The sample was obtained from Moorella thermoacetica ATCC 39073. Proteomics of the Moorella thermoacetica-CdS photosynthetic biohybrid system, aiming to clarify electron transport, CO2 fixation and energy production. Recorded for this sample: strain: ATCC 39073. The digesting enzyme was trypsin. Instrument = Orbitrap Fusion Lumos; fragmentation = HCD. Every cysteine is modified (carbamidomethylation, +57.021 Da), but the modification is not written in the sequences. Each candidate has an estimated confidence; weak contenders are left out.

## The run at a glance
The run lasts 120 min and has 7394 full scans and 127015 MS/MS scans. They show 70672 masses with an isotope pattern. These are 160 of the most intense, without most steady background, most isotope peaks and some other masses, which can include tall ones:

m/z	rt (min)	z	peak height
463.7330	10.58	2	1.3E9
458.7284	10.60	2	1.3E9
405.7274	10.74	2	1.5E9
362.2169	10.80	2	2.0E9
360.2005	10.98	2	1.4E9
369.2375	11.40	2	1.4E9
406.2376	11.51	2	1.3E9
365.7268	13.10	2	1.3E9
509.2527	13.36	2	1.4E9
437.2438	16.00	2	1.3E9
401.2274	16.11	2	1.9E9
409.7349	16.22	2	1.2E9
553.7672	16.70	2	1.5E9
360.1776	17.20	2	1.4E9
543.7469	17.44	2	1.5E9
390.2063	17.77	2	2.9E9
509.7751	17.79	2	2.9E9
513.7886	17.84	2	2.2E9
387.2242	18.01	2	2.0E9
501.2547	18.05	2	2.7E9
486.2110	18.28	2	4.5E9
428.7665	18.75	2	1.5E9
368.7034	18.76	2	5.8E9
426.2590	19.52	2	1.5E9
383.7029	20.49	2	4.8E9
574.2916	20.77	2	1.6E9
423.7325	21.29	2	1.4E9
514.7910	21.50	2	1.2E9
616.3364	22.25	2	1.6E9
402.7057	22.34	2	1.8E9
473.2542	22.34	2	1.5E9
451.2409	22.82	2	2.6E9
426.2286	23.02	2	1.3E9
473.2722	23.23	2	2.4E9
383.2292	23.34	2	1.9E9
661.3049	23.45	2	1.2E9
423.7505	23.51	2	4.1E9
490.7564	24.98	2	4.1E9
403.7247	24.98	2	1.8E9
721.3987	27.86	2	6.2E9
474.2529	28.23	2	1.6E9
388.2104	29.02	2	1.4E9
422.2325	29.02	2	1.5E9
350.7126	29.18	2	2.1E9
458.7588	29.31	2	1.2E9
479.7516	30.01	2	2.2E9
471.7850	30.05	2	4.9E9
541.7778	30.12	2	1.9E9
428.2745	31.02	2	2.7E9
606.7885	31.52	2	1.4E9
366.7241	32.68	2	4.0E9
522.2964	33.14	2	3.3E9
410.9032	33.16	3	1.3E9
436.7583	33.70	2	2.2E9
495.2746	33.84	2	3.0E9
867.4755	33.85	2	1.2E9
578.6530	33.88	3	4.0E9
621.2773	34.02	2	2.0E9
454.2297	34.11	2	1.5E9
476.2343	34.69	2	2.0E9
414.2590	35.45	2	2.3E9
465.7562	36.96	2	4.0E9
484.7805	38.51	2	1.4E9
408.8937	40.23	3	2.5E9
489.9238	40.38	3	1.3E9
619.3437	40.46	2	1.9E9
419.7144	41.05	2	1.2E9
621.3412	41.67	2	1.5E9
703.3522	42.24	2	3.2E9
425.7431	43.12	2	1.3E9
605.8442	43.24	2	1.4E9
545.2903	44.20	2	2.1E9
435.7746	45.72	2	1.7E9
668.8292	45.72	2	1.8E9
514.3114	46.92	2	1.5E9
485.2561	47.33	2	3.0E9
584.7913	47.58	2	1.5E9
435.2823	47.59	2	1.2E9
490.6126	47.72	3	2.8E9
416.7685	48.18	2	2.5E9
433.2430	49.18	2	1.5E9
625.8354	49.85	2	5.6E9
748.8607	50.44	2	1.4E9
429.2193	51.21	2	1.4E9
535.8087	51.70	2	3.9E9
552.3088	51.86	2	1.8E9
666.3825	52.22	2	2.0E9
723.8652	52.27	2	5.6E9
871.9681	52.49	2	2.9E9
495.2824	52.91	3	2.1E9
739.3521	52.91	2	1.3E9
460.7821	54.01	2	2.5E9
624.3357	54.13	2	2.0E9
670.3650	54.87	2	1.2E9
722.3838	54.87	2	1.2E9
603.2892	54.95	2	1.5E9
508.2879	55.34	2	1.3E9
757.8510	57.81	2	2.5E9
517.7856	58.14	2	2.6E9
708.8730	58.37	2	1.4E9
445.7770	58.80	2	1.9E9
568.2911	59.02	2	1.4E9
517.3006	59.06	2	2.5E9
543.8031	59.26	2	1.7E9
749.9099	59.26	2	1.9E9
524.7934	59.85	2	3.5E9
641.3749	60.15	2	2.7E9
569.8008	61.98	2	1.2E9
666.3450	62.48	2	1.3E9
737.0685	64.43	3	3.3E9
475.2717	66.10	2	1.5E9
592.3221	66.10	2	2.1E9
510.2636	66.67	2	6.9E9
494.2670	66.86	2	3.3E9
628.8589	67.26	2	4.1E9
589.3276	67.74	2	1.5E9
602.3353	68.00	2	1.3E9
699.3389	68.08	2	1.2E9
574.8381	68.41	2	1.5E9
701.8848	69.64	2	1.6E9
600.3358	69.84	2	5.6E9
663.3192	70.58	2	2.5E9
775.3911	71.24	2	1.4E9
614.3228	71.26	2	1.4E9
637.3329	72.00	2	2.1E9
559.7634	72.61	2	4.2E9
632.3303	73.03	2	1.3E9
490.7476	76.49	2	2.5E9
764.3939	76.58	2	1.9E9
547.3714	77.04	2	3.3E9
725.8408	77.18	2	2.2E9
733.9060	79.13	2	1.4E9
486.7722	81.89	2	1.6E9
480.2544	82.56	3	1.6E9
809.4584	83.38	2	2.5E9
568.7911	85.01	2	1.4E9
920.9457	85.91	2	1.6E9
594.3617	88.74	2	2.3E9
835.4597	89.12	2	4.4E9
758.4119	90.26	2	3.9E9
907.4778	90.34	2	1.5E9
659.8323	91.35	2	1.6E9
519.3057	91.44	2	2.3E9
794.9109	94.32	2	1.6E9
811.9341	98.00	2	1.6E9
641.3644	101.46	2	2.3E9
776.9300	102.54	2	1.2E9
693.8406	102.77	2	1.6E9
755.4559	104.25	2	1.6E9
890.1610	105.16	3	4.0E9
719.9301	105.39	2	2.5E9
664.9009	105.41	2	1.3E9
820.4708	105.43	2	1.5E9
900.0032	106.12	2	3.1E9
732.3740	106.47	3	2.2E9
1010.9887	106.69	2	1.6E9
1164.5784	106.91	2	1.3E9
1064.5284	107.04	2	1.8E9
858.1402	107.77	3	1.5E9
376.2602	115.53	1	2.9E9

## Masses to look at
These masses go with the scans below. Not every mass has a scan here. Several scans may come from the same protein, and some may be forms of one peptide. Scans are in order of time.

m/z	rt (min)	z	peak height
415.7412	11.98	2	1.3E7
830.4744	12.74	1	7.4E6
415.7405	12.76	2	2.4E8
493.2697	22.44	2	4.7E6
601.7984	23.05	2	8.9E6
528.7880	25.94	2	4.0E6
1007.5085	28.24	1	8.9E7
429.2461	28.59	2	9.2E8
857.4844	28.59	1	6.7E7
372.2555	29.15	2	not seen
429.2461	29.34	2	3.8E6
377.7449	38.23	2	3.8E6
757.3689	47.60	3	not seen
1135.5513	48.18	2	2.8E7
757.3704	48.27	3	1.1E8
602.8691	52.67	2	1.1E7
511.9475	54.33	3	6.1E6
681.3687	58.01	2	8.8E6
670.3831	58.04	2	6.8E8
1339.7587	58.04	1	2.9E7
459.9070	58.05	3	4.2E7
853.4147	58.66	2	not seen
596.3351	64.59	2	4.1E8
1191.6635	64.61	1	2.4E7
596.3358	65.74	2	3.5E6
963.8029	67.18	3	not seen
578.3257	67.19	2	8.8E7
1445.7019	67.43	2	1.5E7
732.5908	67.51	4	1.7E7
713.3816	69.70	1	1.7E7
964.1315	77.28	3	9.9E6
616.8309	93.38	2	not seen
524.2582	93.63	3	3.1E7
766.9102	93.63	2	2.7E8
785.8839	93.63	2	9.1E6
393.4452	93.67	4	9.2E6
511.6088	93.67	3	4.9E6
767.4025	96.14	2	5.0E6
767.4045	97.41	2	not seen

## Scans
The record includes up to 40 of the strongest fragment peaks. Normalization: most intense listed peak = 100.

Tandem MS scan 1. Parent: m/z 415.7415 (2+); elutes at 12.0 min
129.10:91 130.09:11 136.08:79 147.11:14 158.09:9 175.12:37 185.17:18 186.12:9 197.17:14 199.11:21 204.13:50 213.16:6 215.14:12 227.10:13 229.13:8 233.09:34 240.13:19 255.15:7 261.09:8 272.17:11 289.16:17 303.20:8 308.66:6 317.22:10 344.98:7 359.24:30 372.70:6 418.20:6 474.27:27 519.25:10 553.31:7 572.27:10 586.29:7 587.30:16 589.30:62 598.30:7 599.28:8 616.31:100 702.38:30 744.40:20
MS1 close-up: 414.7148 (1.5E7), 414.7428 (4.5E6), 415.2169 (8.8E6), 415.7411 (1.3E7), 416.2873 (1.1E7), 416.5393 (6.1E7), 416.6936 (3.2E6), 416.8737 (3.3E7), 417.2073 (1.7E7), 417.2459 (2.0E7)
Peak identities: y1-NH3 (158.09) | y1 (175.12) | y2-NH3 (229.13) | y3 (359.24) | y4 (474.27) | y5-NH3 (572.27) | y5 (589.30) | y6 (702.38)
Peptide call: KIDDIAR
Certainty: 99%
Source protein: Iron-containing alcohol dehydrogenase (Moth_1911, Q2RH78)
Probable co-eluting peptide: YNPEKPTENR (3+, m/z 416.54): y2 (289.16) | y3 (418.20) | y4 (519.25) | y5 (616.31) | y6 (744.40)

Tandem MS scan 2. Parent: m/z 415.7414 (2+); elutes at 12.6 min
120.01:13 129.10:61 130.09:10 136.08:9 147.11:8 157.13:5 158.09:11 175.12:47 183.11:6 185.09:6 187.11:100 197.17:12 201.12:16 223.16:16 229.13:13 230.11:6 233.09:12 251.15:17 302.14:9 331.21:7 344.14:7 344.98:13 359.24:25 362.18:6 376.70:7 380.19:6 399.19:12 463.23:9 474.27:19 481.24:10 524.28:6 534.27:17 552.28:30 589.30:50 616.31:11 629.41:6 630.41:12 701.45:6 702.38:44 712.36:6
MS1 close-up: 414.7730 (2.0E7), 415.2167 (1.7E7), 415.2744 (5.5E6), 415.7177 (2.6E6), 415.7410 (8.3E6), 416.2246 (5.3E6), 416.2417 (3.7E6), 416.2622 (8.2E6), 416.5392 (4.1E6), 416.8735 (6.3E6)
Same precursor as scan 1. Shared peaks include that scan's y1, y3, y4, y5 and y6.
Peak identities: y1-NH3 (158.09) | y1 (175.12) | y2-NH3 (229.13) | internal IDD (344.14) | y3 (359.24) | y4 (474.27) | y5 (589.30) | y6 (702.38)
Peptide call: KIDDIAR
Certainty: 99%
Source protein: Iron-containing alcohol dehydrogenase (Moth_1911, Q2RH78)

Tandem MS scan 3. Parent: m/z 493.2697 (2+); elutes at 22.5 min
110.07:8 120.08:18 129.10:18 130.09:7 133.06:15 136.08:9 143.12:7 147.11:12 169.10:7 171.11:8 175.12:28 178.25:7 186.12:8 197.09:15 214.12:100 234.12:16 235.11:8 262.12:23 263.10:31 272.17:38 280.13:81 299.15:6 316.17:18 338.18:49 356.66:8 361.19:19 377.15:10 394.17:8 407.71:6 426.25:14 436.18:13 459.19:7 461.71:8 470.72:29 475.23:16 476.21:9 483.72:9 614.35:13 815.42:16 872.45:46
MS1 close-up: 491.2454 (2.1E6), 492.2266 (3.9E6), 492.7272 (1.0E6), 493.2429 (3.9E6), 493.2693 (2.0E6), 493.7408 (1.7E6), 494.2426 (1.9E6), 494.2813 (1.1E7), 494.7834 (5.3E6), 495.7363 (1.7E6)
Peak identities: y1-H2O (129.10) | y1-NH3 (130.09) | a2 (143.12) | y1 (147.11) | b2 (171.11) | y6 (614.35) | y9 (815.42) | y10 (872.45)
Peptide call: IGGGSPIDAAK
Certainty: 85%
Source protein: Iron-containing alcohol dehydrogenase (Moth_1911, Q2RH78)

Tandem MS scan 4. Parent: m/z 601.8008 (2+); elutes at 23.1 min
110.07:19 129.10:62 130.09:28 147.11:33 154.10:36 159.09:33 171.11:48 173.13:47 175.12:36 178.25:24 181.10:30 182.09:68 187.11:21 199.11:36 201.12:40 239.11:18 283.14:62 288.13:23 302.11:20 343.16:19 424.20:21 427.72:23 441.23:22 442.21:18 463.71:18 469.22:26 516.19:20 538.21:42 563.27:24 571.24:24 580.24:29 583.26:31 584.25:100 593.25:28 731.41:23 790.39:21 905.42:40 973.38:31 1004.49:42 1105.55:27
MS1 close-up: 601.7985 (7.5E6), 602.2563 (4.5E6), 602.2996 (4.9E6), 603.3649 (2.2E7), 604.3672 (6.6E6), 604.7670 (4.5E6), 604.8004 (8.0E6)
Peak identities: y1-H2O (129.10) | y1-NH3 (130.09) | y1 (147.11) | a2 (171.11) | b2-H2O (181.10) | b2 (199.11) | internal VDQ (343.16) | y5 (563.27) | y7 (790.39) | y8 (905.42) | y9 (1004.49) | y10 (1105.55)
Peptide call: PTVDQVDEATK
Certainty: 99%
Source protein: Iron-containing alcohol dehydrogenase (Moth_1911, Q2RH78)

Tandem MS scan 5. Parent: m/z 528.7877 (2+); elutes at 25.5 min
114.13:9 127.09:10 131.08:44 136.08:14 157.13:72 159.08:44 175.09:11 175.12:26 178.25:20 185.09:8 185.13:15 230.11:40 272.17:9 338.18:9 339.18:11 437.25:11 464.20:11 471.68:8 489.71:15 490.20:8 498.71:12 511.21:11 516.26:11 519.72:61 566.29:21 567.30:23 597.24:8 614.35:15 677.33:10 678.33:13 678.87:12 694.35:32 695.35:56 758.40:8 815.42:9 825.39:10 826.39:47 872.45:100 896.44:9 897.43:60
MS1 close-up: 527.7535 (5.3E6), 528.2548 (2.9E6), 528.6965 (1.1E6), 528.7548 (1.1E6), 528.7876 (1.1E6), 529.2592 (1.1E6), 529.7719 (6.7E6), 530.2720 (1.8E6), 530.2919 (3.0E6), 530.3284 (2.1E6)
Relative to scan 3, the neutral mass is about 71.04 Da heavier. Recurring here: that scan's y6, y9 and y10.
Peak identities: a2 (157.13) | b2 (185.13) | b5-H2O (338.18) | y6 (614.35) | y8 (758.40) | y9 (815.42) | y10 (872.45)
Peptide call: AIGGGSPIDAAK
Certainty: 75%
Source protein: Iron-containing alcohol dehydrogenase (Moth_1911, Q2RH78), if the peptide is right

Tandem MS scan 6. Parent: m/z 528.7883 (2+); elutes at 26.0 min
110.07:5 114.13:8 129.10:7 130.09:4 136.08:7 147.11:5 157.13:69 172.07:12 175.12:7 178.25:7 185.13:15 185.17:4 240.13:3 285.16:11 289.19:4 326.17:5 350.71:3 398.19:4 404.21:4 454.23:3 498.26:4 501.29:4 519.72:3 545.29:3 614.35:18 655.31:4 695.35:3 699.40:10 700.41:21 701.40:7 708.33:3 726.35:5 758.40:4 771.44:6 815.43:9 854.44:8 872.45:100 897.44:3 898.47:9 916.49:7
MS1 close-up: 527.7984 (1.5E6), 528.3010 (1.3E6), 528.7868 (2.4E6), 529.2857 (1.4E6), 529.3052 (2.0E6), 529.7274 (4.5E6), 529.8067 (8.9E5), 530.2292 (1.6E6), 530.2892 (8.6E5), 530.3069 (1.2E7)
Against scan 3, this peptide measures about 71.04 Da heavier. Recurring here: that scan's y1, y6, y9 and y10.
Peak identities: y1-H2O (129.10) | y1-NH3 (130.09) | y1 (147.11) | a2 (157.13) | internal GGG (172.07) | b2 (185.13) | internal IGGG (285.16) | y3 (289.19) | internal PID (326.17) | y4 (404.21) | y6 (614.35) | y8 (758.40) | y9 (815.43) | y10-H2O (854.44) | y10 (872.45)
Peptide call: AIGGGSPIDAAK
Certainty: 99%
Source protein: Iron-containing alcohol dehydrogenase (Moth_1911, Q2RH78)

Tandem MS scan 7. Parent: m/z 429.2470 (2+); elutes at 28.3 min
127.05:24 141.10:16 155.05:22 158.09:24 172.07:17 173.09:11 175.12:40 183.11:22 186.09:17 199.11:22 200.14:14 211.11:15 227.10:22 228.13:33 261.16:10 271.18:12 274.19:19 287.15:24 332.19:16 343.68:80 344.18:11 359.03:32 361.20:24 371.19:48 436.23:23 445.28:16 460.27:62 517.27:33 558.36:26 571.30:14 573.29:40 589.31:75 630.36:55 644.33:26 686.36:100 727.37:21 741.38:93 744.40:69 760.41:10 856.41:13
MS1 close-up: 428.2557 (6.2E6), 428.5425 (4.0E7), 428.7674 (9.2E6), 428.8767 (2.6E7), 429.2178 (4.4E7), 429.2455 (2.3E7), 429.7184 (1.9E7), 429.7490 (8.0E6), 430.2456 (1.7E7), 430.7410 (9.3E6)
Peak identities: y1-NH3 (158.09) | y1 (175.12) | a2 (200.14) | b2-NH3 (211.11) | b2 (228.13) | y2 (274.19) | y4 (517.27) | y5 (630.36) | y6-NH3 (727.37) | y6 (744.40)
Peptide call: ININEVR
Certainty: 99%
Source protein: Iron-containing alcohol dehydrogenase (Moth_1911, Q2RH78)
Probable co-eluting peptide: AGGIILAGGK (2+, m/z 428.77): b3 (186.09) | y3 (261.16) | y4 (332.19) | y5 (445.28) | y6 (558.36)

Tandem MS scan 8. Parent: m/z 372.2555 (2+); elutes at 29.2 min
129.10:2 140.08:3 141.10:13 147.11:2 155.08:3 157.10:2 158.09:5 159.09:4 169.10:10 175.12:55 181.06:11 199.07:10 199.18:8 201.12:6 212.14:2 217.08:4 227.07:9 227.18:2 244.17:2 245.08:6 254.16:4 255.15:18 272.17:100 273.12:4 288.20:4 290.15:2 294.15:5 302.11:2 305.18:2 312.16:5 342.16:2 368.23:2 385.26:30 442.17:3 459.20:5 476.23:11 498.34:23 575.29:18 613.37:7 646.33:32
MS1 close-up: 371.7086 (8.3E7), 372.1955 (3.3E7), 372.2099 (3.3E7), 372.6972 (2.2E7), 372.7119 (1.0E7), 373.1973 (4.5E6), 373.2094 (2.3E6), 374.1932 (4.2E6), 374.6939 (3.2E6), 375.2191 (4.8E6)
Peak identities: y1-H2O (129.10) | y1 (147.11) | a2 (199.18) | y4-NH3²⁺ (201.12) | b2 (227.18) | y3 (305.18)
Peptide call: IIVITGK
Certainty: 85%
Source protein: Iron-containing alcohol dehydrogenase (Moth_1911, Q2RH78)

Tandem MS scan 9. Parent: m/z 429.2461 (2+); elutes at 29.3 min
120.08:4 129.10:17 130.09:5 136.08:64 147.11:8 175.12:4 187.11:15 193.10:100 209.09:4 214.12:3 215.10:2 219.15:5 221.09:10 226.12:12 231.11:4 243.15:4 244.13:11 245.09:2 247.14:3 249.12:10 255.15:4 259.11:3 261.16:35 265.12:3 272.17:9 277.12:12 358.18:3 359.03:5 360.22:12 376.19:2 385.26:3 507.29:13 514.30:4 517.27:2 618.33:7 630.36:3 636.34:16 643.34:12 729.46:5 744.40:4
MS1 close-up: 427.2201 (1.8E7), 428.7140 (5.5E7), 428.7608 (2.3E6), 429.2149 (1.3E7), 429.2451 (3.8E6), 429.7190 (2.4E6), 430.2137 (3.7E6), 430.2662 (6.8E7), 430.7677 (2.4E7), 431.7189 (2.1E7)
The same precursor as scan 7. Shared peaks include that scan's y1, y4, y5 and y6.
Peak identities: y1 (175.12) | y4 (517.27) | y5 (630.36) | y6 (744.40)
Peptide call: ININEVR
Certainty: 90%
Source protein: Iron-containing alcohol dehydrogenase (Moth_1911, Q2RH78)

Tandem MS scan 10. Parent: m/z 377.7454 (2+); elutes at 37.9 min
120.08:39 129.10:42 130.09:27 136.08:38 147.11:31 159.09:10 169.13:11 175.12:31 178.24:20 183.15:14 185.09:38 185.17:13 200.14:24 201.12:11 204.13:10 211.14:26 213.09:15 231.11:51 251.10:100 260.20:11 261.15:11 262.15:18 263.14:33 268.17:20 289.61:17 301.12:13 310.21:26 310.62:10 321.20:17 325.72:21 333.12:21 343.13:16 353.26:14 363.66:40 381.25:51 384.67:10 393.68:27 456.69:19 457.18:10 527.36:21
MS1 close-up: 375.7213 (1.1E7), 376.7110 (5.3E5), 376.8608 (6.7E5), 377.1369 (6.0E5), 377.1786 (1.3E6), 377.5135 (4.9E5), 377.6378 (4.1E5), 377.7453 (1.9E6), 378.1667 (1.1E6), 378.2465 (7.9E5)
Peak identities: y1-H2O (129.10) | y1-NH3 (130.09) | y1 (147.11) | a2 (185.17) | y2 (261.15) | b3 (310.21) | y6²⁺ (321.20) | a4 (353.26) | b4 (381.25)
Peptide call: IVPALNK
Certainty: 95%
Source protein: Iron-containing alcohol dehydrogenase (Moth_1911, Q2RH78)

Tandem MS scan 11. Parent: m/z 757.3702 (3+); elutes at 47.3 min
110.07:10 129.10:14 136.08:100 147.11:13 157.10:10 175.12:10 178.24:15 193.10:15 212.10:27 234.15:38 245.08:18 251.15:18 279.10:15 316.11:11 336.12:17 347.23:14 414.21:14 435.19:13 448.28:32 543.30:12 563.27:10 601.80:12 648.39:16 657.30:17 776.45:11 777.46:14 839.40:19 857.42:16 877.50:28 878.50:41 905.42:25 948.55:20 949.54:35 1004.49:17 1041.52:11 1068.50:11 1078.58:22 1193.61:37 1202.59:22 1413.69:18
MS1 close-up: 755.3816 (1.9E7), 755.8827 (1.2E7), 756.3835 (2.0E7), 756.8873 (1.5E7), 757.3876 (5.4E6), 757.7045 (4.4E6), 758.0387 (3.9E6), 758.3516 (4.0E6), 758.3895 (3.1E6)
Relative to scan 4, the neutral mass is about 1067.50 Da heavier. Recurring here: that scan's y1, y5, y8 and y9.
Peak identities: imm H (110.07) | y1-H2O (129.10) | imm Y (136.08) | y1 (147.11) | b2 (251.15) | internal DEA (316.11) | b3 (414.21) | y5 (563.27) | y11²⁺ (601.80) | b5 (657.30) | b7-H2O (839.40) | b7 (857.42) | y8 (905.42) | y9 (1004.49) | b9 (1068.50) | y11 (1202.59) | y13 (1413.69)
Peptide call: IHYDQVTPNPTVDQVDEATK
Certainty: 90%
Source protein: Iron-containing alcohol dehydrogenase (Moth_1911, Q2RH78)

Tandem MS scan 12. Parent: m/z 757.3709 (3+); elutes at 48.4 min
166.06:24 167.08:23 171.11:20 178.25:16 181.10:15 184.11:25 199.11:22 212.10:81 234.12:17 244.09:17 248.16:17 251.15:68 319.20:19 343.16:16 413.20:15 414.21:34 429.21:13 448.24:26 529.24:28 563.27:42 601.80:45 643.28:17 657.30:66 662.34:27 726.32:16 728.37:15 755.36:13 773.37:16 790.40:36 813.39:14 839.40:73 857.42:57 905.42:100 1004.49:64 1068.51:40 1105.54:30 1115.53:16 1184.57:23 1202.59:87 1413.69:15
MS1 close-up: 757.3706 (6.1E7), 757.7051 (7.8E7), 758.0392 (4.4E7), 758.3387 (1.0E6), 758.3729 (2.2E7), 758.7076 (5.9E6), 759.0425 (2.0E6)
Same precursor as scan 11. The peaks in common include scan 11's b7, b9, y5, y8, y9, y11, y11²⁺ and y13.
Peak identities: internal TP-CO (171.11) | internal TP-H2O (181.10) | internal PN-CO (184.11) | internal TP (199.11) | internal PN (212.10) | internal DQ (244.09) | y2 (248.16) | b2 (251.15) | y3 (319.20) | internal DQV (343.16) | internal PTVD (413.20) | b3 (414.21) | b7²⁺ (429.21) | y4 (448.24) | b4 (529.24) | y5 (563.27) | y11²⁺ (601.80) | b5 (657.30) | y6 (662.34) | y7-NH3 (773.37) | y7 (790.40) | b7-H2O (839.40) | b7 (857.42) | y8 (905.42) | y9 (1004.49) | b9 (1068.51) | y10 (1105.54) | y11-H2O (1184.57) | y11 (1202.59) | y13 (1413.69)
Peptide call: IHYDQVTPNPTVDQVDEATK
Certainty: 99%
Source protein: Iron-containing alcohol dehydrogenase (Moth_1911, Q2RH78)

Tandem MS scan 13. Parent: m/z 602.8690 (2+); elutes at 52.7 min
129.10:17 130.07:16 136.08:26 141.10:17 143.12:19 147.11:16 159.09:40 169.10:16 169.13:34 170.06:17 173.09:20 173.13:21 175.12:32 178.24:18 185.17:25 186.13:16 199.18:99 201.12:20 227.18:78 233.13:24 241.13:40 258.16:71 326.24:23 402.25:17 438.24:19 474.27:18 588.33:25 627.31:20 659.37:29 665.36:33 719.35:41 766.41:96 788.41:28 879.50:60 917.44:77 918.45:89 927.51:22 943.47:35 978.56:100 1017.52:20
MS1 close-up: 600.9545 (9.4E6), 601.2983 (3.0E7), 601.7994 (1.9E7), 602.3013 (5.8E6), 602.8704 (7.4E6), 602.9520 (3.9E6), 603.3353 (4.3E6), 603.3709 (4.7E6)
Against scan 8, this peptide measures about 461.23 Da heavier. Recurring here: scan 8's b2 and y1. Shifted by that mass: that scan's y3 to 766.41 (y7 here).
Peak identities: y1-H2O (129.10) | imm Y (136.08) | imm K(ac) (143.12) | y1 (147.11) | a2 (199.18) | b2 (227.18) | b3 (326.24) | y4 (438.24) | y6 (665.36) | y7 (766.41) | y8 (879.50) | y9 (978.56)
Peptide call: IIVITGK(ac)GAYK
Certainty: 90%
Source protein: Iron-containing alcohol dehydrogenase (Moth_1911, Q2RH78)

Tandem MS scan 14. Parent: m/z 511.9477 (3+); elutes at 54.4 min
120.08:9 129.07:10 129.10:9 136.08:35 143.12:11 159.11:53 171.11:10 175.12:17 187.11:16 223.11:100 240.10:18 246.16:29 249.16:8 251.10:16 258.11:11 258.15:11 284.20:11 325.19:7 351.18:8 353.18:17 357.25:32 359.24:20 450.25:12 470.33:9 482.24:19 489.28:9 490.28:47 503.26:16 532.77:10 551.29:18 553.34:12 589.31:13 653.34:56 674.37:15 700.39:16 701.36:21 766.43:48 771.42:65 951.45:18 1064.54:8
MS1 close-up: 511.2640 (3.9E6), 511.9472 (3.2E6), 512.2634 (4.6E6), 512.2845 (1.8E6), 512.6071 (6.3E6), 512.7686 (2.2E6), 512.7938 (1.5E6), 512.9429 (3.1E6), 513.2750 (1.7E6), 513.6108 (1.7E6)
Peak identities: imm Y (136.08) | a2 (159.11) | y1 (175.12) | b2 (187.11) | y2 (246.16) | b3 (258.15) | internal AVL (284.20) | y6²⁺ (351.18) | y4 (489.28) | y9²⁺ (532.77) | y10²⁺ (589.31) | y12²⁺ (674.37) | y6 (701.36) | y8 (951.45) | y9 (1064.54)
Peptide call: SVAVLLSYPDKN(deam)AR
Certainty: 99%
Source protein: Iron-containing alcohol dehydrogenase (Moth_1911, Q2RH78)

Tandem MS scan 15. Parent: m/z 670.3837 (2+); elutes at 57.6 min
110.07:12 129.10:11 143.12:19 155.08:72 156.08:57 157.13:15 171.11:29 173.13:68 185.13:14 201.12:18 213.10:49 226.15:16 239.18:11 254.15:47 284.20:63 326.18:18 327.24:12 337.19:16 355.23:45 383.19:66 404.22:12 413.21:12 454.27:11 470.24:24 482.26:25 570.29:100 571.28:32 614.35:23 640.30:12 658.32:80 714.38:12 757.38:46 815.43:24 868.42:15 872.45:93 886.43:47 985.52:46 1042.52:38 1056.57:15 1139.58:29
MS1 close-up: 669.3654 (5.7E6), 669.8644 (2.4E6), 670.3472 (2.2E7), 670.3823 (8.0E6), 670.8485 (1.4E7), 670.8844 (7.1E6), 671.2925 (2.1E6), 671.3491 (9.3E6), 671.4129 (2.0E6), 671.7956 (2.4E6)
Compared with scan 6, the neutral mass is about 283.19 Da heavier. Recurring here: that scan's y4, y6, y9 and y10.
Peak identities: y1-H2O (129.10) | a2 (143.12) | b2 (171.11) | y2-NH3 (201.12) | b3 (284.20) | a4 (327.24) | b4 (355.23) | y4 (404.22) | y6 (614.35) | y9 (815.43) | y10 (872.45) | y11 (985.52) | y12 (1056.57)
Peptide call: AVLAIGGGSPIDAAK
Certainty: 99%
Source protein: Iron-containing alcohol dehydrogenase (Moth_1911, Q2RH78)

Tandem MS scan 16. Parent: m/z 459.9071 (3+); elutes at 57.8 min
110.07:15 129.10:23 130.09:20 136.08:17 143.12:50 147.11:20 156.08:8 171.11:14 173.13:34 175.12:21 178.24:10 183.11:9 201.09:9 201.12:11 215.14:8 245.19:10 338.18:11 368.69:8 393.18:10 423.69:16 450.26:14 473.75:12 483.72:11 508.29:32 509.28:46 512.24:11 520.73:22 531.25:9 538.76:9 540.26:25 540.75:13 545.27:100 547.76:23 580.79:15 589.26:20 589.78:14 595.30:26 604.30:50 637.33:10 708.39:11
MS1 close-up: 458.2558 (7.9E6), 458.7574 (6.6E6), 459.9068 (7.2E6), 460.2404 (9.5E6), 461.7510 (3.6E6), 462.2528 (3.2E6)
Peak identities: y1-H2O (129.10) | y1-NH3 (130.09) | a2 (143.12) | y1 (147.11) | b2 (171.11) | y2-NH3 (201.12) | y11²⁺ (512.24) | y12-H2O²⁺ (538.76) | y12²⁺ (547.76) | y13-H2O²⁺ (595.30) | y13²⁺ (604.30)
Peptide call: AVLAIGGGSPIDAAK, carrying a calcium ion in place of two protons (+37.947 Da) at an undetermined site
Certainty: 40%
Source protein: Iron-containing alcohol dehydrogenase (Moth_1911, Q2RH78), if the peptide is right

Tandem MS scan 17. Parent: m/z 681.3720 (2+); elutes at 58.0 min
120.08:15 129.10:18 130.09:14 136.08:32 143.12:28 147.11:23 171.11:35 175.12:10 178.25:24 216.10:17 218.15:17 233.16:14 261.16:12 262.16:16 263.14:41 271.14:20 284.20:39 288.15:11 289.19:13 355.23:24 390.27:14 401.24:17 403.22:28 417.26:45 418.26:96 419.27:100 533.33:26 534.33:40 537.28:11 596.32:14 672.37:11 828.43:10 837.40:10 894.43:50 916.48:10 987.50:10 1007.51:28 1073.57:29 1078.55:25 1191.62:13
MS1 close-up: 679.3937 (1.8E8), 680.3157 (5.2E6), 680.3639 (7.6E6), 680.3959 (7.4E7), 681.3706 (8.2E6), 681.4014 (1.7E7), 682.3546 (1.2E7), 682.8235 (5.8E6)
Compared with scan 15, this peptide measures about 21.98 Da heavier. Shared peaks include scan 15's b2, b3 and b4. Shifted by that mass: that scan's y9 to 837.40, y10 to 894.43, y11 to 1007.51, y12 to 1078.55.
Peak identities: y1-H2O (129.10) | y1-NH3 (130.09) | a2 (143.12) | y1 (147.11) | b2 (171.11) | y2 (218.15) | b3 (284.20) | y3 (289.19) | b4 (355.23) | y13²⁺ (596.32) | precursor-H2O²⁺ (672.37) | y9 (837.40) | y10 (894.43) | y11 (1007.51) | b12 (1073.57) | y12 (1078.55) | y13 (1191.62)
Peptide call: AVLAIGGGSPIDAAK and a sodium ion in place of a proton (+21.982 Da), position not fixed by the fragments
Certainty: 90%
Source protein: Iron-containing alcohol dehydrogenase (Moth_1911, Q2RH78)

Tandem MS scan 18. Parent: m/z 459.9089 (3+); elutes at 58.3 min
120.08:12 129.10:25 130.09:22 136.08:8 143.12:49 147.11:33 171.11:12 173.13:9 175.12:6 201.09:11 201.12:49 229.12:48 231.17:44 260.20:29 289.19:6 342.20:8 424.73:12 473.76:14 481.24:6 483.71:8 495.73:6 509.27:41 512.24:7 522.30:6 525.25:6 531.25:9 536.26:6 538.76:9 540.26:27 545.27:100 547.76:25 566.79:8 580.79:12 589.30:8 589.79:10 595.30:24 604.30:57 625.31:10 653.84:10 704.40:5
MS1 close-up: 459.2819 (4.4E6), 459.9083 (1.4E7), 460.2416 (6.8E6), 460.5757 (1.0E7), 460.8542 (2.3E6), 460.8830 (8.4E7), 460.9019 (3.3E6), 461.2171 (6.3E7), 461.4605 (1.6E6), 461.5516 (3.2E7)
Peak identities: y1-H2O (129.10) | y1-NH3 (130.09) | a2 (143.12) | y1 (147.11) | b2 (171.11) | y2-NH3 (201.12) | y3 (289.19) | y11²⁺ (512.24) | y12-H2O²⁺ (538.76) | y12²⁺ (547.76) | y13-H2O²⁺ (595.30) | y13²⁺ (604.30) | y14²⁺ (653.84)
Peptide call: AVLAIGGGSPIDAAK, carrying a potassium ion in place of a proton (+37.956 Da) at an undetermined site
Certainty: 40%
Source protein: Iron-containing alcohol dehydrogenase (Moth_1911, Q2RH78), if the peptide is right

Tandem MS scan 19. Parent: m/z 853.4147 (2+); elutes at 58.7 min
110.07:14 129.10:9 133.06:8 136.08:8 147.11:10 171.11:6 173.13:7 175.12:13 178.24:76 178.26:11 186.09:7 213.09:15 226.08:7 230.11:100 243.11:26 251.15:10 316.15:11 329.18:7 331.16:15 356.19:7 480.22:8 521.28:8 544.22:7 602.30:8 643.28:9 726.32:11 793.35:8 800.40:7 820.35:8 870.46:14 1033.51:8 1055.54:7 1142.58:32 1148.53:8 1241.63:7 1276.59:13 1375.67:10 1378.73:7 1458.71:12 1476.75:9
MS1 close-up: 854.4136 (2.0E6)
Peak identities: imm H (110.07) | y1 (133.06) | imm Y (136.08) | y2-NH3 (213.09) | b2-NH3 (226.08) | y2 (230.11) | b2 (243.11) | internal IH (251.15) | internal QVT (329.18) | y3 (331.16) | b3 (356.19) | internal HYDQ (544.22) | b5-H2O (602.30) | b7 (870.46) | b8 (1033.51) | b9 (1148.53) | b10 (1276.59) | b11 (1375.67) | b12-H2O (1458.71)
Peptide call: NQITYIHYDQVTPN
Certainty: 99%
Source protein: Iron-containing alcohol dehydrogenase (Moth_1911, Q2RH78)

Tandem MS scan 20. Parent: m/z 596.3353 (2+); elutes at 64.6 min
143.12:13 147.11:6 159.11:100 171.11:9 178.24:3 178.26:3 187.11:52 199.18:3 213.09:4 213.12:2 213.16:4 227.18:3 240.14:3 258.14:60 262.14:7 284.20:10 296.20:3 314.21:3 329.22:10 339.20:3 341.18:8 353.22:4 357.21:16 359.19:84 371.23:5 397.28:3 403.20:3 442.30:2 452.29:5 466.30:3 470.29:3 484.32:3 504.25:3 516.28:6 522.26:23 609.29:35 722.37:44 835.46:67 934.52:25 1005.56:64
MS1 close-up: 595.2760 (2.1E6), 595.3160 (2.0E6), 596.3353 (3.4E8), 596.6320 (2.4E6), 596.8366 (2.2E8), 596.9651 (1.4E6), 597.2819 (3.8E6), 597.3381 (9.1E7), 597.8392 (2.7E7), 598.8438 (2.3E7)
Against scan 14, this peptide measures about 342.17 Da lighter. The peaks in common include scan 14's b2 and b3. Moved by the same mass: scan 14's y4 to 147.11 (y1 here), y6 to 359.19 (y3 here), y8 to 609.29 (y5 here), y9 to 722.37 (y6 here).
Peak identities: internal VA-CO (143.12) | y1 (147.11) | a2 (159.11) | internal VA (171.11) | b2 (187.11) | internal LL-CO (199.18) | internal PD (213.09) | internal VL (213.16) | internal LL (227.18) | b3-H2O (240.14) | b3 (258.14) | y2 (262.14) | internal AVL (284.20) | internal LLS-H2O (296.20) | internal LLS (314.21) | a4 (329.22) | b4-H2O (339.20) | y3-H2O (341.18) | b4 (357.21) | y3 (359.19) | internal AVLL (397.28) | a5 (442.30) | b5-H2O (452.29) | b5 (470.29) | y4-H2O (504.25) | y4 (522.26) | y5 (609.29) | y6 (722.37) | y7 (835.46) | y8 (934.52) | y9 (1005.56)
Peptide call: SVAVLLSYPDK
Certainty: 99%
Source protein: Iron-containing alcohol dehydrogenase (Moth_1911, Q2RH78)

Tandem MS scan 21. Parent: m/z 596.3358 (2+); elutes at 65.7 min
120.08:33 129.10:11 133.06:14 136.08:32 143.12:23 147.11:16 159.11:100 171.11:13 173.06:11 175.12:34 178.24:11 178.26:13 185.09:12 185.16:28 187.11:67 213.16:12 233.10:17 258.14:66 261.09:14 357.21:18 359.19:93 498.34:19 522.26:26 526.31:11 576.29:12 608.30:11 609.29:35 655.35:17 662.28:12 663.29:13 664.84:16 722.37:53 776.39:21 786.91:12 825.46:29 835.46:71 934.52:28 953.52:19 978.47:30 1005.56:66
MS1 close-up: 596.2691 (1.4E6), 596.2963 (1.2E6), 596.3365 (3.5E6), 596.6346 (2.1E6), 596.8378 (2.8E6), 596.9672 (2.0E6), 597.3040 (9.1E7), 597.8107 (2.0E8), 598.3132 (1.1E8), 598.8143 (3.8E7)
Same precursor as scan 20. Recurring here: scan 20's y1, y3, y4, y5, y6, y7, y8 and y9.
Peak identities: y1-H2O (129.10) | imm Y (136.08) | internal VA-CO (143.12) | y1 (147.11) | a2 (159.11) | internal VA (171.11) | internal VL-CO (185.16) | b2 (187.11) | internal VL (213.16) | b3 (258.14) | b4 (357.21) | y3 (359.19) | y4 (522.26) | y5 (609.29) | y6 (722.37) | y7 (835.46) | y8 (934.52) | y9 (1005.56)
Peptide call: SVAVLLSYPDK
Certainty: 99%
Source protein: Iron-containing alcohol dehydrogenase (Moth_1911, Q2RH78)
Probable co-eluting peptide: EMVVLDM(ox)GAGIEHLTR (3+, m/z 596.30): y1 (175.12) | b2 (261.09) | y4 (526.31) | y5 (655.35) | y7 (825.46) | y9 (953.52)

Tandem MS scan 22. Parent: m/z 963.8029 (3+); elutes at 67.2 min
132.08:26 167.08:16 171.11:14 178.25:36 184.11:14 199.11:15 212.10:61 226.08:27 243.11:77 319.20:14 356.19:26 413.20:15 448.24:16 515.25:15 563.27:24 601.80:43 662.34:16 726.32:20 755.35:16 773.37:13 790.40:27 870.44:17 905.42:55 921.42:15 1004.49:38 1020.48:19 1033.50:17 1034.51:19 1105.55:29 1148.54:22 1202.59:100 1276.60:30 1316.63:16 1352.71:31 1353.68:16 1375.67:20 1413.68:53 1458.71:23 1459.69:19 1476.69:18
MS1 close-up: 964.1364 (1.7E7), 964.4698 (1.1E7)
Compared with scan 12, this peptide measures about 619.30 Da heavier. Shared peaks include scan 12's y6, y7, y8, y9, y10, y11, y11²⁺ and y13. Moved by the same mass: scan 12's b2 to 870.44 (b7 here), b3 to 1033.50 (b8 here), b4 to 1148.54 (b9 here), b5 to 1276.60 (b10 here), b7 to 1476.69 (b12 here).
Peak identities: internal TP-CO (171.11) | internal PN-CO (184.11) | internal TP (199.11) | internal PN (212.10) | b2-NH3 (226.08) | b2 (243.11) | y3 (319.20) | b3 (356.19) | internal PTVD (413.20) | y4 (448.24) | y5 (563.27) | y11²⁺ (601.80) | y6 (662.34) | y7-NH3 (773.37) | y7 (790.40) | b7 (870.44) | y8 (905.42) | y9 (1004.49) | b8 (1033.50) | b8 isotope (1034.51) | y10 (1105.55) | b9 (1148.54) | y11 (1202.59) | b10 (1276.60) | y12 (1316.63) | b11 (1375.67) | y13 (1413.68) | b12-H2O (1458.71) | b12-NH3 (1459.69) | b12 (1476.69)
Peptide call: NQITYIHYDQVTPNPTVDQVDEATK
Certainty: 99%
Source protein: Iron-containing alcohol dehydrogenase (Moth_1911, Q2RH78)

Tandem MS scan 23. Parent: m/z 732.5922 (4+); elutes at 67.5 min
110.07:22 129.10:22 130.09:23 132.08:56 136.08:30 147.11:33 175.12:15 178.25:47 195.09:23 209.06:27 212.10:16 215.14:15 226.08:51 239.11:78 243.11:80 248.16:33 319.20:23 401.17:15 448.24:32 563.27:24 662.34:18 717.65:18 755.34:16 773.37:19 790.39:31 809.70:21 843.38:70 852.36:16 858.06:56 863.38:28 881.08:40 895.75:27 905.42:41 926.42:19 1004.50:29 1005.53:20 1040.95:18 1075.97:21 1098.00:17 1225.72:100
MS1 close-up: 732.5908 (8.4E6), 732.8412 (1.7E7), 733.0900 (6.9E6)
Relative to scan 22, this peptide measures about 37.95 Da heavier. Recurring here: that scan's b2, y3, y4, y5, y7, y8 and y9.
Peak identities: imm H (110.07) | y1-H2O (129.10) | y1-NH3 (130.09) | imm Y (136.08) | y1 (147.11) | internal PN (212.10) | internal IT (215.14) | b2-NH3 (226.08) | b2 (243.11) | y2 (248.16) | y3 (319.20) | y4 (448.24) | y5 (563.27) | y7-NH3 (773.37) | y7 (790.39) | y22³⁺ (858.06) | b14²⁺ (863.38) | y23³⁺ (895.75) | y8 (905.42) | y9 (1004.50) | y19²⁺ (1098.00)
Peptide call: NQITYIHYDQVTPNPTVDQVDEATK and a potassium ion in place of a proton (+37.956 Da), position not fixed by the fragments
Certainty: 90%
Source protein: Iron-containing alcohol dehydrogenase (Moth_1911, Q2RH78)

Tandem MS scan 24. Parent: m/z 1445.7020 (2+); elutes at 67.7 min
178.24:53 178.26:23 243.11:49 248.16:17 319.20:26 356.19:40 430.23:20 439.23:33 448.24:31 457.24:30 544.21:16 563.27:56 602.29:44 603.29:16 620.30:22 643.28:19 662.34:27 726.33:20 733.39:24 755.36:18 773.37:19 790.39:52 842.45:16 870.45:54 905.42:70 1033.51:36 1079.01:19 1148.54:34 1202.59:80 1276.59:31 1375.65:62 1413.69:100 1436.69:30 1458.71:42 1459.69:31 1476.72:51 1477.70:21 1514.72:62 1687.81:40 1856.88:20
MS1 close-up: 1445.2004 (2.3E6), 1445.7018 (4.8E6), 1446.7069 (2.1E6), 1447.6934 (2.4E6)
Peak identities: b2 (243.11) | y2 (248.16) | y3 (319.20) | b3 (356.19) | y4-H2O (430.23) | b4-H2O (439.23) | y4 (448.24) | b4 (457.24) | internal HYDQ (544.21) | y5 (563.27) | b5-H2O (602.29) | b5 (620.30) | y6 (662.34) | b6 (733.39) | y7-NH3 (773.37) | y7 (790.39) | b7 (870.45) | y8 (905.42) | b8 (1033.51) | y19²⁺ (1079.01) | b9 (1148.54) | y11 (1202.59) | b10 (1276.59) | b11 (1375.65) | y13 (1413.69) | precursor-NH3²⁺ (1436.69) | b12-H2O (1458.71) | b12-NH3 (1459.69) | b12 (1476.72) | y14 (1514.72) | b14 (1687.81) | y17 (1856.88)
Peptide call: NQITYIHYDQVTPNPTVDQVDEATK as its M+1 isotope
Certainty: 99%
Source protein: Iron-containing alcohol dehydrogenase (Moth_1911, Q2RH78)

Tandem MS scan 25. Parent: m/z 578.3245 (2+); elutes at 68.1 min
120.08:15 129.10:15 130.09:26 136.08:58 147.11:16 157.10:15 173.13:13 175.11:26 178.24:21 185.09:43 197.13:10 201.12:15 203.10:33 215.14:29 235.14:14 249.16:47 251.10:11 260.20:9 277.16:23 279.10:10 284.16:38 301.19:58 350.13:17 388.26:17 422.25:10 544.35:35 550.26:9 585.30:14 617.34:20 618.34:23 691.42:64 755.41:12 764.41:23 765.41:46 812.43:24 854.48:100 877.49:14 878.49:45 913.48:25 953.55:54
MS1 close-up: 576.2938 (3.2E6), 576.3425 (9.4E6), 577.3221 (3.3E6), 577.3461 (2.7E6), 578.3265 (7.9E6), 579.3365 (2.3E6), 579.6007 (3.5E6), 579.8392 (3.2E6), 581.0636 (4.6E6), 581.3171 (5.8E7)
Peak identities: imm F (120.08) | y1-H2O (129.10) | y1-NH3 (130.09) | imm Y (136.08) | y1 (147.11) | internal GV (157.10) | internal TV-CO (173.13) | a2 (175.11) | b2-H2O (185.09) | internal TV (201.12) | b2 (203.10) | y2 (260.20) | b3-H2O (284.16) | y4 (388.26) | y6 (544.35) | y7 (691.42) | y8 (854.48) | y9 (953.55)
Peptide call: TTVYFGVGAIK
Certainty: 99%
Source protein: Iron-containing alcohol dehydrogenase (Moth_1911, Q2RH78)

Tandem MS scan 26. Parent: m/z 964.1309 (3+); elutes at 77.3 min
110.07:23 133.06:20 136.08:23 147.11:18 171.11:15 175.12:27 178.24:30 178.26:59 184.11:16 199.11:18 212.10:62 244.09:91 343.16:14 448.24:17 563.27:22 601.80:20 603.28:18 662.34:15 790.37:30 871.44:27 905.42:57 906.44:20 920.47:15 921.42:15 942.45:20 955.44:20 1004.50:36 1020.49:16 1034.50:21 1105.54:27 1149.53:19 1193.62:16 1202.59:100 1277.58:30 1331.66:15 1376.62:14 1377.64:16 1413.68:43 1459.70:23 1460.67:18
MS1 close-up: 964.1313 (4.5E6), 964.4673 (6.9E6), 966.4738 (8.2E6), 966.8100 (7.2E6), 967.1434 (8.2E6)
Relative to scan 22, the neutral mass is about 0.98 Da heavier. The peaks in common include that scan's y5, y6, y8, y9, y10, y11, y11²⁺ and y13. Shifted by that mass: that scan's b2 to 244.09, b7 to 871.44, b8 to 1034.50, b9 to 1149.53, b10 to 1277.58.
Peak identities: imm H (110.07) | imm Y (136.08) | y1 (147.11) | internal TP-CO (171.11) | internal PN-CO (184.11) | internal TP (199.11) | internal PN (212.10) | b2 (244.09) | internal DQV (343.16) | y4 (448.24) | y5 (563.27) | y11²⁺ (601.80) | b5-H2O (603.28) | y6 (662.34) | b7 (871.44) | y8 (905.42) | y9 (1004.50) | b8 (1034.50) | y10 (1105.54) | b9 (1149.53) | y11 (1202.59) | b10 (1277.58) | y13 (1413.68) | b12-H2O (1459.70) | b12-NH3 (1460.67)
Peptide call: N(deam)QITYIHYDQVTPNPTVDQVDEATK
Certainty: 80%
Alternatives: NQ(deam)ITYIHYDQVTPNPTVDQVDEATK 15%
The peaks do not settle the modification site.
Source protein: Iron-containing alcohol dehydrogenase (Moth_1911, Q2RH78)

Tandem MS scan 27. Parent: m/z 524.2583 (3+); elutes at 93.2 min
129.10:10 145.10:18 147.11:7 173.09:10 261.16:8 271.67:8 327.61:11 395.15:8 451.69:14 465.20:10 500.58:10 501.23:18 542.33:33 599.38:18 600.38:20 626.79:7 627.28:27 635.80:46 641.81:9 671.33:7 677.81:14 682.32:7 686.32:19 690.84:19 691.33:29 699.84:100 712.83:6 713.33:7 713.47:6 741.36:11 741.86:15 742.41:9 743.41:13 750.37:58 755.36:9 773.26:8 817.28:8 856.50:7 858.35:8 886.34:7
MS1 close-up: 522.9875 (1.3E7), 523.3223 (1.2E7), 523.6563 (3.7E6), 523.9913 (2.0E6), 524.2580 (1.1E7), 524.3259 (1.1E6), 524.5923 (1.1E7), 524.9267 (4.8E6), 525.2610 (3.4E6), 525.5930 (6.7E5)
Peak identities: y1-H2O (129.10) | a2 (145.10) | y1 (147.11) | b2 (173.09) | y2 (261.16) | y5²⁺ (271.67) | y13³⁺ (500.58) | y5 (542.33) | y11²⁺ (671.33) | y12-H2O²⁺ (690.84) | y12-NH3²⁺ (691.33) | y12²⁺ (699.84) | y13-H2O²⁺ (741.36) | y13-NH3²⁺ (741.86) | y13²⁺ (750.37) | b7 (817.28)
Peptide call: ATGAWEYIVPALNK with a calcium ion in place of two protons (+37.947 Da) (unlocalised)
Certainty: 90%
Source protein: Iron-containing alcohol dehydrogenase (Moth_1911, Q2RH78)

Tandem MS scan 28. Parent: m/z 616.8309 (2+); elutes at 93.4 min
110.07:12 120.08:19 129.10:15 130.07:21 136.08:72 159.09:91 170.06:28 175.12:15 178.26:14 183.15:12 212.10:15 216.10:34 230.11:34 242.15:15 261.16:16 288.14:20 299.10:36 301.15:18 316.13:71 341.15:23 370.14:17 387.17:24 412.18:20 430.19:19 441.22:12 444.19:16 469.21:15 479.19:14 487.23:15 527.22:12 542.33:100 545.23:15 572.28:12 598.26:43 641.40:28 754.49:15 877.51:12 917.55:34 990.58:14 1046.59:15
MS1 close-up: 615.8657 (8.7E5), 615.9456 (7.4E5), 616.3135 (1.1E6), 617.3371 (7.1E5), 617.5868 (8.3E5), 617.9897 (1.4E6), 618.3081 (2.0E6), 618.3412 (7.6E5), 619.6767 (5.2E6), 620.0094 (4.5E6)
Peak identities: y1-H2O (129.10) | imm Y (136.08) | imm W (159.09) | y2 (261.16) | a2 (288.14) | b2 (316.13) | b3 (479.19) | y5 (542.33) | y6 (641.40) | y7 (754.49) | y8 (917.55) | y9 (1046.59)
Peptide call: WEYIVPALNK
Certainty: 90%
Source protein: Iron-containing alcohol dehydrogenase (Moth_1911, Q2RH78)

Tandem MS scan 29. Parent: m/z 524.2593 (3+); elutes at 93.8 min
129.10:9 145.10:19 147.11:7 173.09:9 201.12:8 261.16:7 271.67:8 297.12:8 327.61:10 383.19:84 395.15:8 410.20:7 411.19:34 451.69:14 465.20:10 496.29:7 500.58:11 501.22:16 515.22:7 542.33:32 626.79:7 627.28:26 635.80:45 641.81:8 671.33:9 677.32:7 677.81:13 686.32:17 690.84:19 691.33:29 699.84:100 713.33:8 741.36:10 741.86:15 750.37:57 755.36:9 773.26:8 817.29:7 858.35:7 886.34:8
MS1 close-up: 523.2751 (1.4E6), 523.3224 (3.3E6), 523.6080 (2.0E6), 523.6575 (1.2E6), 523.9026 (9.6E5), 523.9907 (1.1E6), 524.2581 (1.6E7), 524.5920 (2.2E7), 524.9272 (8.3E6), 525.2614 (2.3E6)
The same precursor as scan 27. Recurring here: that scan's y1, y2, y5, y5²⁺, y11²⁺, y12²⁺, y13²⁺ and y13³⁺.
Peak identities: y1-H2O (129.10) | a2 (145.10) | y1 (147.11) | b2 (173.09) | y2 (261.16) | y5²⁺ (271.67) | y13³⁺ (500.58) | y5 (542.33) | y11²⁺ (671.33) | y12-H2O²⁺ (690.84) | y12-NH3²⁺ (691.33) | y12²⁺ (699.84) | y13-H2O²⁺ (741.36) | y13-NH3²⁺ (741.86) | y13²⁺ (750.37) | b7 (817.29)
Peptide call: ATGAWEYIVPALNK and a calcium ion in place of two protons (+37.947 Da), position not fixed by the fragments
Certainty: 90%
Source protein: Iron-containing alcohol dehydrogenase (Moth_1911, Q2RH78)

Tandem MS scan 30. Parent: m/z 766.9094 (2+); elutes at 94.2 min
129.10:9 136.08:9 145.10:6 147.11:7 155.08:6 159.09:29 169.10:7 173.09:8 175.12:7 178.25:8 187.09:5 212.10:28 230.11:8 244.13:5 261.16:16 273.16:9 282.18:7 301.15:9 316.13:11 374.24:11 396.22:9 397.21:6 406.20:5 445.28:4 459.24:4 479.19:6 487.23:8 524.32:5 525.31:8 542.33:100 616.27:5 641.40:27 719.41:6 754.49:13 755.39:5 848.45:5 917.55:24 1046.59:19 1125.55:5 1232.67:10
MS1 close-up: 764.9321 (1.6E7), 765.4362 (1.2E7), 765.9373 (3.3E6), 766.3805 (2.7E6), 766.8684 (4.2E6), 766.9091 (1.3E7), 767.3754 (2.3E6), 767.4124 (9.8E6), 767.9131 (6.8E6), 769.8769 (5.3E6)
Compared with scan 27, the neutral mass is about 37.95 Da lighter. The peaks in common include scan 27's b2, y1, y2 and y5.
Peak identities: y1-H2O (129.10) | imm Y (136.08) | a2 (145.10) | y1 (147.11) | b2-H2O (155.08) | imm W (159.09) | internal PA (169.10) | b2 (173.09) | b3-H2O (212.10) | b3 (230.11) | y2-NH3 (244.13) | y2 (261.16) | a4 (273.16) | internal PAL (282.18) | b4 (301.15) | internal WE (316.13) | y3 (374.24) | internal PALN (396.22) | internal EYI (406.20) | y4 (445.28) | a5 (459.24) | internal WEY (479.19) | b5 (487.23) | y5-NH3 (525.31) | y5 (542.33) | b6 (616.27) | y6 (641.40) | y7 (754.49) | y8 (917.55) | y9 (1046.59) | y10 (1232.67)
Peptide call: ATGAWEYIVPALNK
Certainty: 99%
Source protein: Iron-containing alcohol dehydrogenase (Moth_1911, Q2RH78)

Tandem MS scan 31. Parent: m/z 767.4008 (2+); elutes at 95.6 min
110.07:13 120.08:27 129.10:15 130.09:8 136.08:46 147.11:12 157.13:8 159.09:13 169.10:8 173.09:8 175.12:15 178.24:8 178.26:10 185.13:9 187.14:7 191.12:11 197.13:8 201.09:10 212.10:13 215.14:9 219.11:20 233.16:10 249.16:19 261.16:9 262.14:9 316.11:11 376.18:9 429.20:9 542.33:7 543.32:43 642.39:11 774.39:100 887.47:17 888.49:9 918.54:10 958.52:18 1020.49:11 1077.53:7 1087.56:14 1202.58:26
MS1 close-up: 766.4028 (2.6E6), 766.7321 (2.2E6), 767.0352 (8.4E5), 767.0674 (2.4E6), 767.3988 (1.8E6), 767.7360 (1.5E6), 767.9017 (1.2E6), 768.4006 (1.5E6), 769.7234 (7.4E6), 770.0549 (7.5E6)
Relative to scan 30, this peptide measures about 0.98 Da heavier. Recurring here: scan 30's b2 and y1. Moved by the same mass: that scan's y2 to 262.14, y5 to 543.32, y6 to 642.39, y8 to 918.54.
Peak identities: y1-H2O (129.10) | y1-NH3 (130.09) | imm Y (136.08) | y1 (147.11) | imm W (159.09) | b2 (173.09) | b3-H2O (212.10) | y2 (262.14) | y5 (543.32) | y6 (642.39) | y8 (918.54)
Peptide call: ATGAWEYIVPALN(deam)K
Certainty: 80%
Source protein: Iron-containing alcohol dehydrogenase (Moth_1911, Q2RH78), if the peptide is right

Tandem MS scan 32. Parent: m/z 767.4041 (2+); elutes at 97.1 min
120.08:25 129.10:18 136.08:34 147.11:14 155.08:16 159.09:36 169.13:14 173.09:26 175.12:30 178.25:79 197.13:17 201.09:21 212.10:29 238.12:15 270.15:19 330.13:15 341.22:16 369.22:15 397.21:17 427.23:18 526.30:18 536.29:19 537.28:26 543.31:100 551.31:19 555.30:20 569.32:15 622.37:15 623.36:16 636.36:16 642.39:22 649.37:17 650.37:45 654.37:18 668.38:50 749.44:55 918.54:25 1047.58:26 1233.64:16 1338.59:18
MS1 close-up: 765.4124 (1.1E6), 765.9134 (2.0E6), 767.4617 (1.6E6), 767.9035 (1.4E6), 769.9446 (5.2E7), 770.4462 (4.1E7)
Against scan 30, the neutral mass is about 0.99 Da heavier. Shared peaks include scan 30's b2 and y1. Moved by the same mass: scan 30's y5 to 543.31, y6 to 642.39, y8 to 918.54, y9 to 1047.58, y10 to 1233.64.
Peak identities: y1-H2O (129.10) | imm Y (136.08) | y1 (147.11) | b2-H2O (155.08) | imm W (159.09) | b2 (173.09) | b3-H2O (212.10) | internal PALN(deam) (397.21) | y5 (543.31) | y6 (642.39) | y8 (918.54) | y9 (1047.58) | y10 (1233.64)
Peptide call: ATGAWEYIVPALN(deam)K
Certainty: 95%
Source protein: Iron-containing alcohol dehydrogenase (Moth_1911, Q2RH78)

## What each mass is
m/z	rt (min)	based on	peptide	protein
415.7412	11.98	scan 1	KIDDIAR	Iron-containing alcohol dehydrogenase (Q2RH78)
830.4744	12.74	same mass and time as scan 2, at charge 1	KIDDIAR	Iron-containing alcohol dehydrogenase (Q2RH78)
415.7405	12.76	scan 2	KIDDIAR	Iron-containing alcohol dehydrogenase (Q2RH78)
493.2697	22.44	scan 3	IGGGSPIDAAK	Iron-containing alcohol dehydrogenase (Q2RH78)
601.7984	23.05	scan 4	PTVDQVDEATK	Iron-containing alcohol dehydrogenase (Q2RH78)
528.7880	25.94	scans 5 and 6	AIGGGSPIDAAK	Iron-containing alcohol dehydrogenase (Q2RH78)
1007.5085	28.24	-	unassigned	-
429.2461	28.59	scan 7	ININEVR	Iron-containing alcohol dehydrogenase (Q2RH78)
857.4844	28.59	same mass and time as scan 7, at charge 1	ININEVR	Iron-containing alcohol dehydrogenase (Q2RH78)
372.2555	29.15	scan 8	IIVITGK	Iron-containing alcohol dehydrogenase (Q2RH78)
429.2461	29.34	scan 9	ININEVR	Iron-containing alcohol dehydrogenase (Q2RH78)
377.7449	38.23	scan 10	IVPALNK	Iron-containing alcohol dehydrogenase (Q2RH78)
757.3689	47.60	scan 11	IHYDQVTPNPTVDQVDEATK	Iron-containing alcohol dehydrogenase (Q2RH78)
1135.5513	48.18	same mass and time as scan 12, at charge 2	IHYDQVTPNPTVDQVDEATK	Iron-containing alcohol dehydrogenase (Q2RH78)
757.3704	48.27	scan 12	IHYDQVTPNPTVDQVDEATK	Iron-containing alcohol dehydrogenase (Q2RH78)
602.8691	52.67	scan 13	IIVITGK(ac)GAYK	Iron-containing alcohol dehydrogenase (Q2RH78)
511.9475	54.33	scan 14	SVAVLLSYPDKN(deam)AR	Iron-containing alcohol dehydrogenase (Q2RH78)
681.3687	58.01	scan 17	AVLAIGGGSPIDAAK and a sodium ion in place of a proton (+21.982 Da), position not fixed by the fragments	Iron-containing alcohol dehydrogenase (Q2RH78)
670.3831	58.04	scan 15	AVLAIGGGSPIDAAK	Iron-containing alcohol dehydrogenase (Q2RH78)
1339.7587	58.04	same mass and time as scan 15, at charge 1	AVLAIGGGSPIDAAK	Iron-containing alcohol dehydrogenase (Q2RH78)
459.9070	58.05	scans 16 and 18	AVLAIGGGSPIDAAK plus a potassium ion in place of a proton (+37.956 Da), site not determined (only a guess)	Iron-containing alcohol dehydrogenase (Q2RH78), if the peptide is right
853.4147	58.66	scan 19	NQITYIHYDQVTPN	Iron-containing alcohol dehydrogenase (Q2RH78)
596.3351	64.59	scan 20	SVAVLLSYPDK	Iron-containing alcohol dehydrogenase (Q2RH78)
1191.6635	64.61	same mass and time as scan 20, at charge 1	SVAVLLSYPDK	Iron-containing alcohol dehydrogenase (Q2RH78)
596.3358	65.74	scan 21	SVAVLLSYPDK	Iron-containing alcohol dehydrogenase (Q2RH78)
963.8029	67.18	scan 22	NQITYIHYDQVTPNPTVDQVDEATK	Iron-containing alcohol dehydrogenase (Q2RH78)
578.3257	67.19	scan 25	TTVYFGVGAIK	Iron-containing alcohol dehydrogenase (Q2RH78)
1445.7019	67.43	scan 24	NQITYIHYDQVTPNPTVDQVDEATK as its M+1 isotope	Iron-containing alcohol dehydrogenase (Q2RH78)
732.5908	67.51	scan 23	NQITYIHYDQVTPNPTVDQVDEATK with a potassium ion in place of a proton (+37.956 Da) (unlocalised)	Iron-containing alcohol dehydrogenase (Q2RH78)
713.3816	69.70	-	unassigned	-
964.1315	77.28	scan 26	N(deam)QITYIHYDQVTPNPTVDQVDEATK (site uncertain)	Iron-containing alcohol dehydrogenase (Q2RH78)
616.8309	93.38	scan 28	WEYIVPALNK	Iron-containing alcohol dehydrogenase (Q2RH78)
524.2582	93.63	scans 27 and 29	ATGAWEYIVPALNK + a calcium ion in place of two protons (+37.947 Da) (site open)	Iron-containing alcohol dehydrogenase (Q2RH78)
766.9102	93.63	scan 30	ATGAWEYIVPALNK	Iron-containing alcohol dehydrogenase (Q2RH78)
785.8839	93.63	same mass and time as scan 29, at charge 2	ATGAWEYIVPALNK plus a calcium ion in place of two protons (+37.947 Da), site not determined	Iron-containing alcohol dehydrogenase (Q2RH78)
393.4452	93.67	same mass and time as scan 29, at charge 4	ATGAWEYIVPALNK, carrying a calcium ion in place of two protons (+37.947 Da) at an undetermined site	Iron-containing alcohol dehydrogenase (Q2RH78)
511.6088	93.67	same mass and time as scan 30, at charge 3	ATGAWEYIVPALNK	Iron-containing alcohol dehydrogenase (Q2RH78)
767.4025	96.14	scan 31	ATGAWEYIVPALN(deam)K (uncertain)	Iron-containing alcohol dehydrogenase (Q2RH78), if the peptide is right
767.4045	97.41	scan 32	ATGAWEYIVPALN(deam)K	Iron-containing alcohol dehydrogenase (Q2RH78)

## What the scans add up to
- Scans 1, 2, 3, 4, 6, 7, 8, 9, 10, 11, 12, 13, 14, 15, 17, 19, 20, 21, 22, 23, 24, 25, 26, 27, 28, 29, 30 and 32: 17 peptides of Iron-containing alcohol dehydrogenase (Moth_1911, Q2RH78). These scans cover residues 6-12, 18-35, 45-94 and 103-131 of its 399 residues. Scans 5, 16, 18 and 31 may belong here too.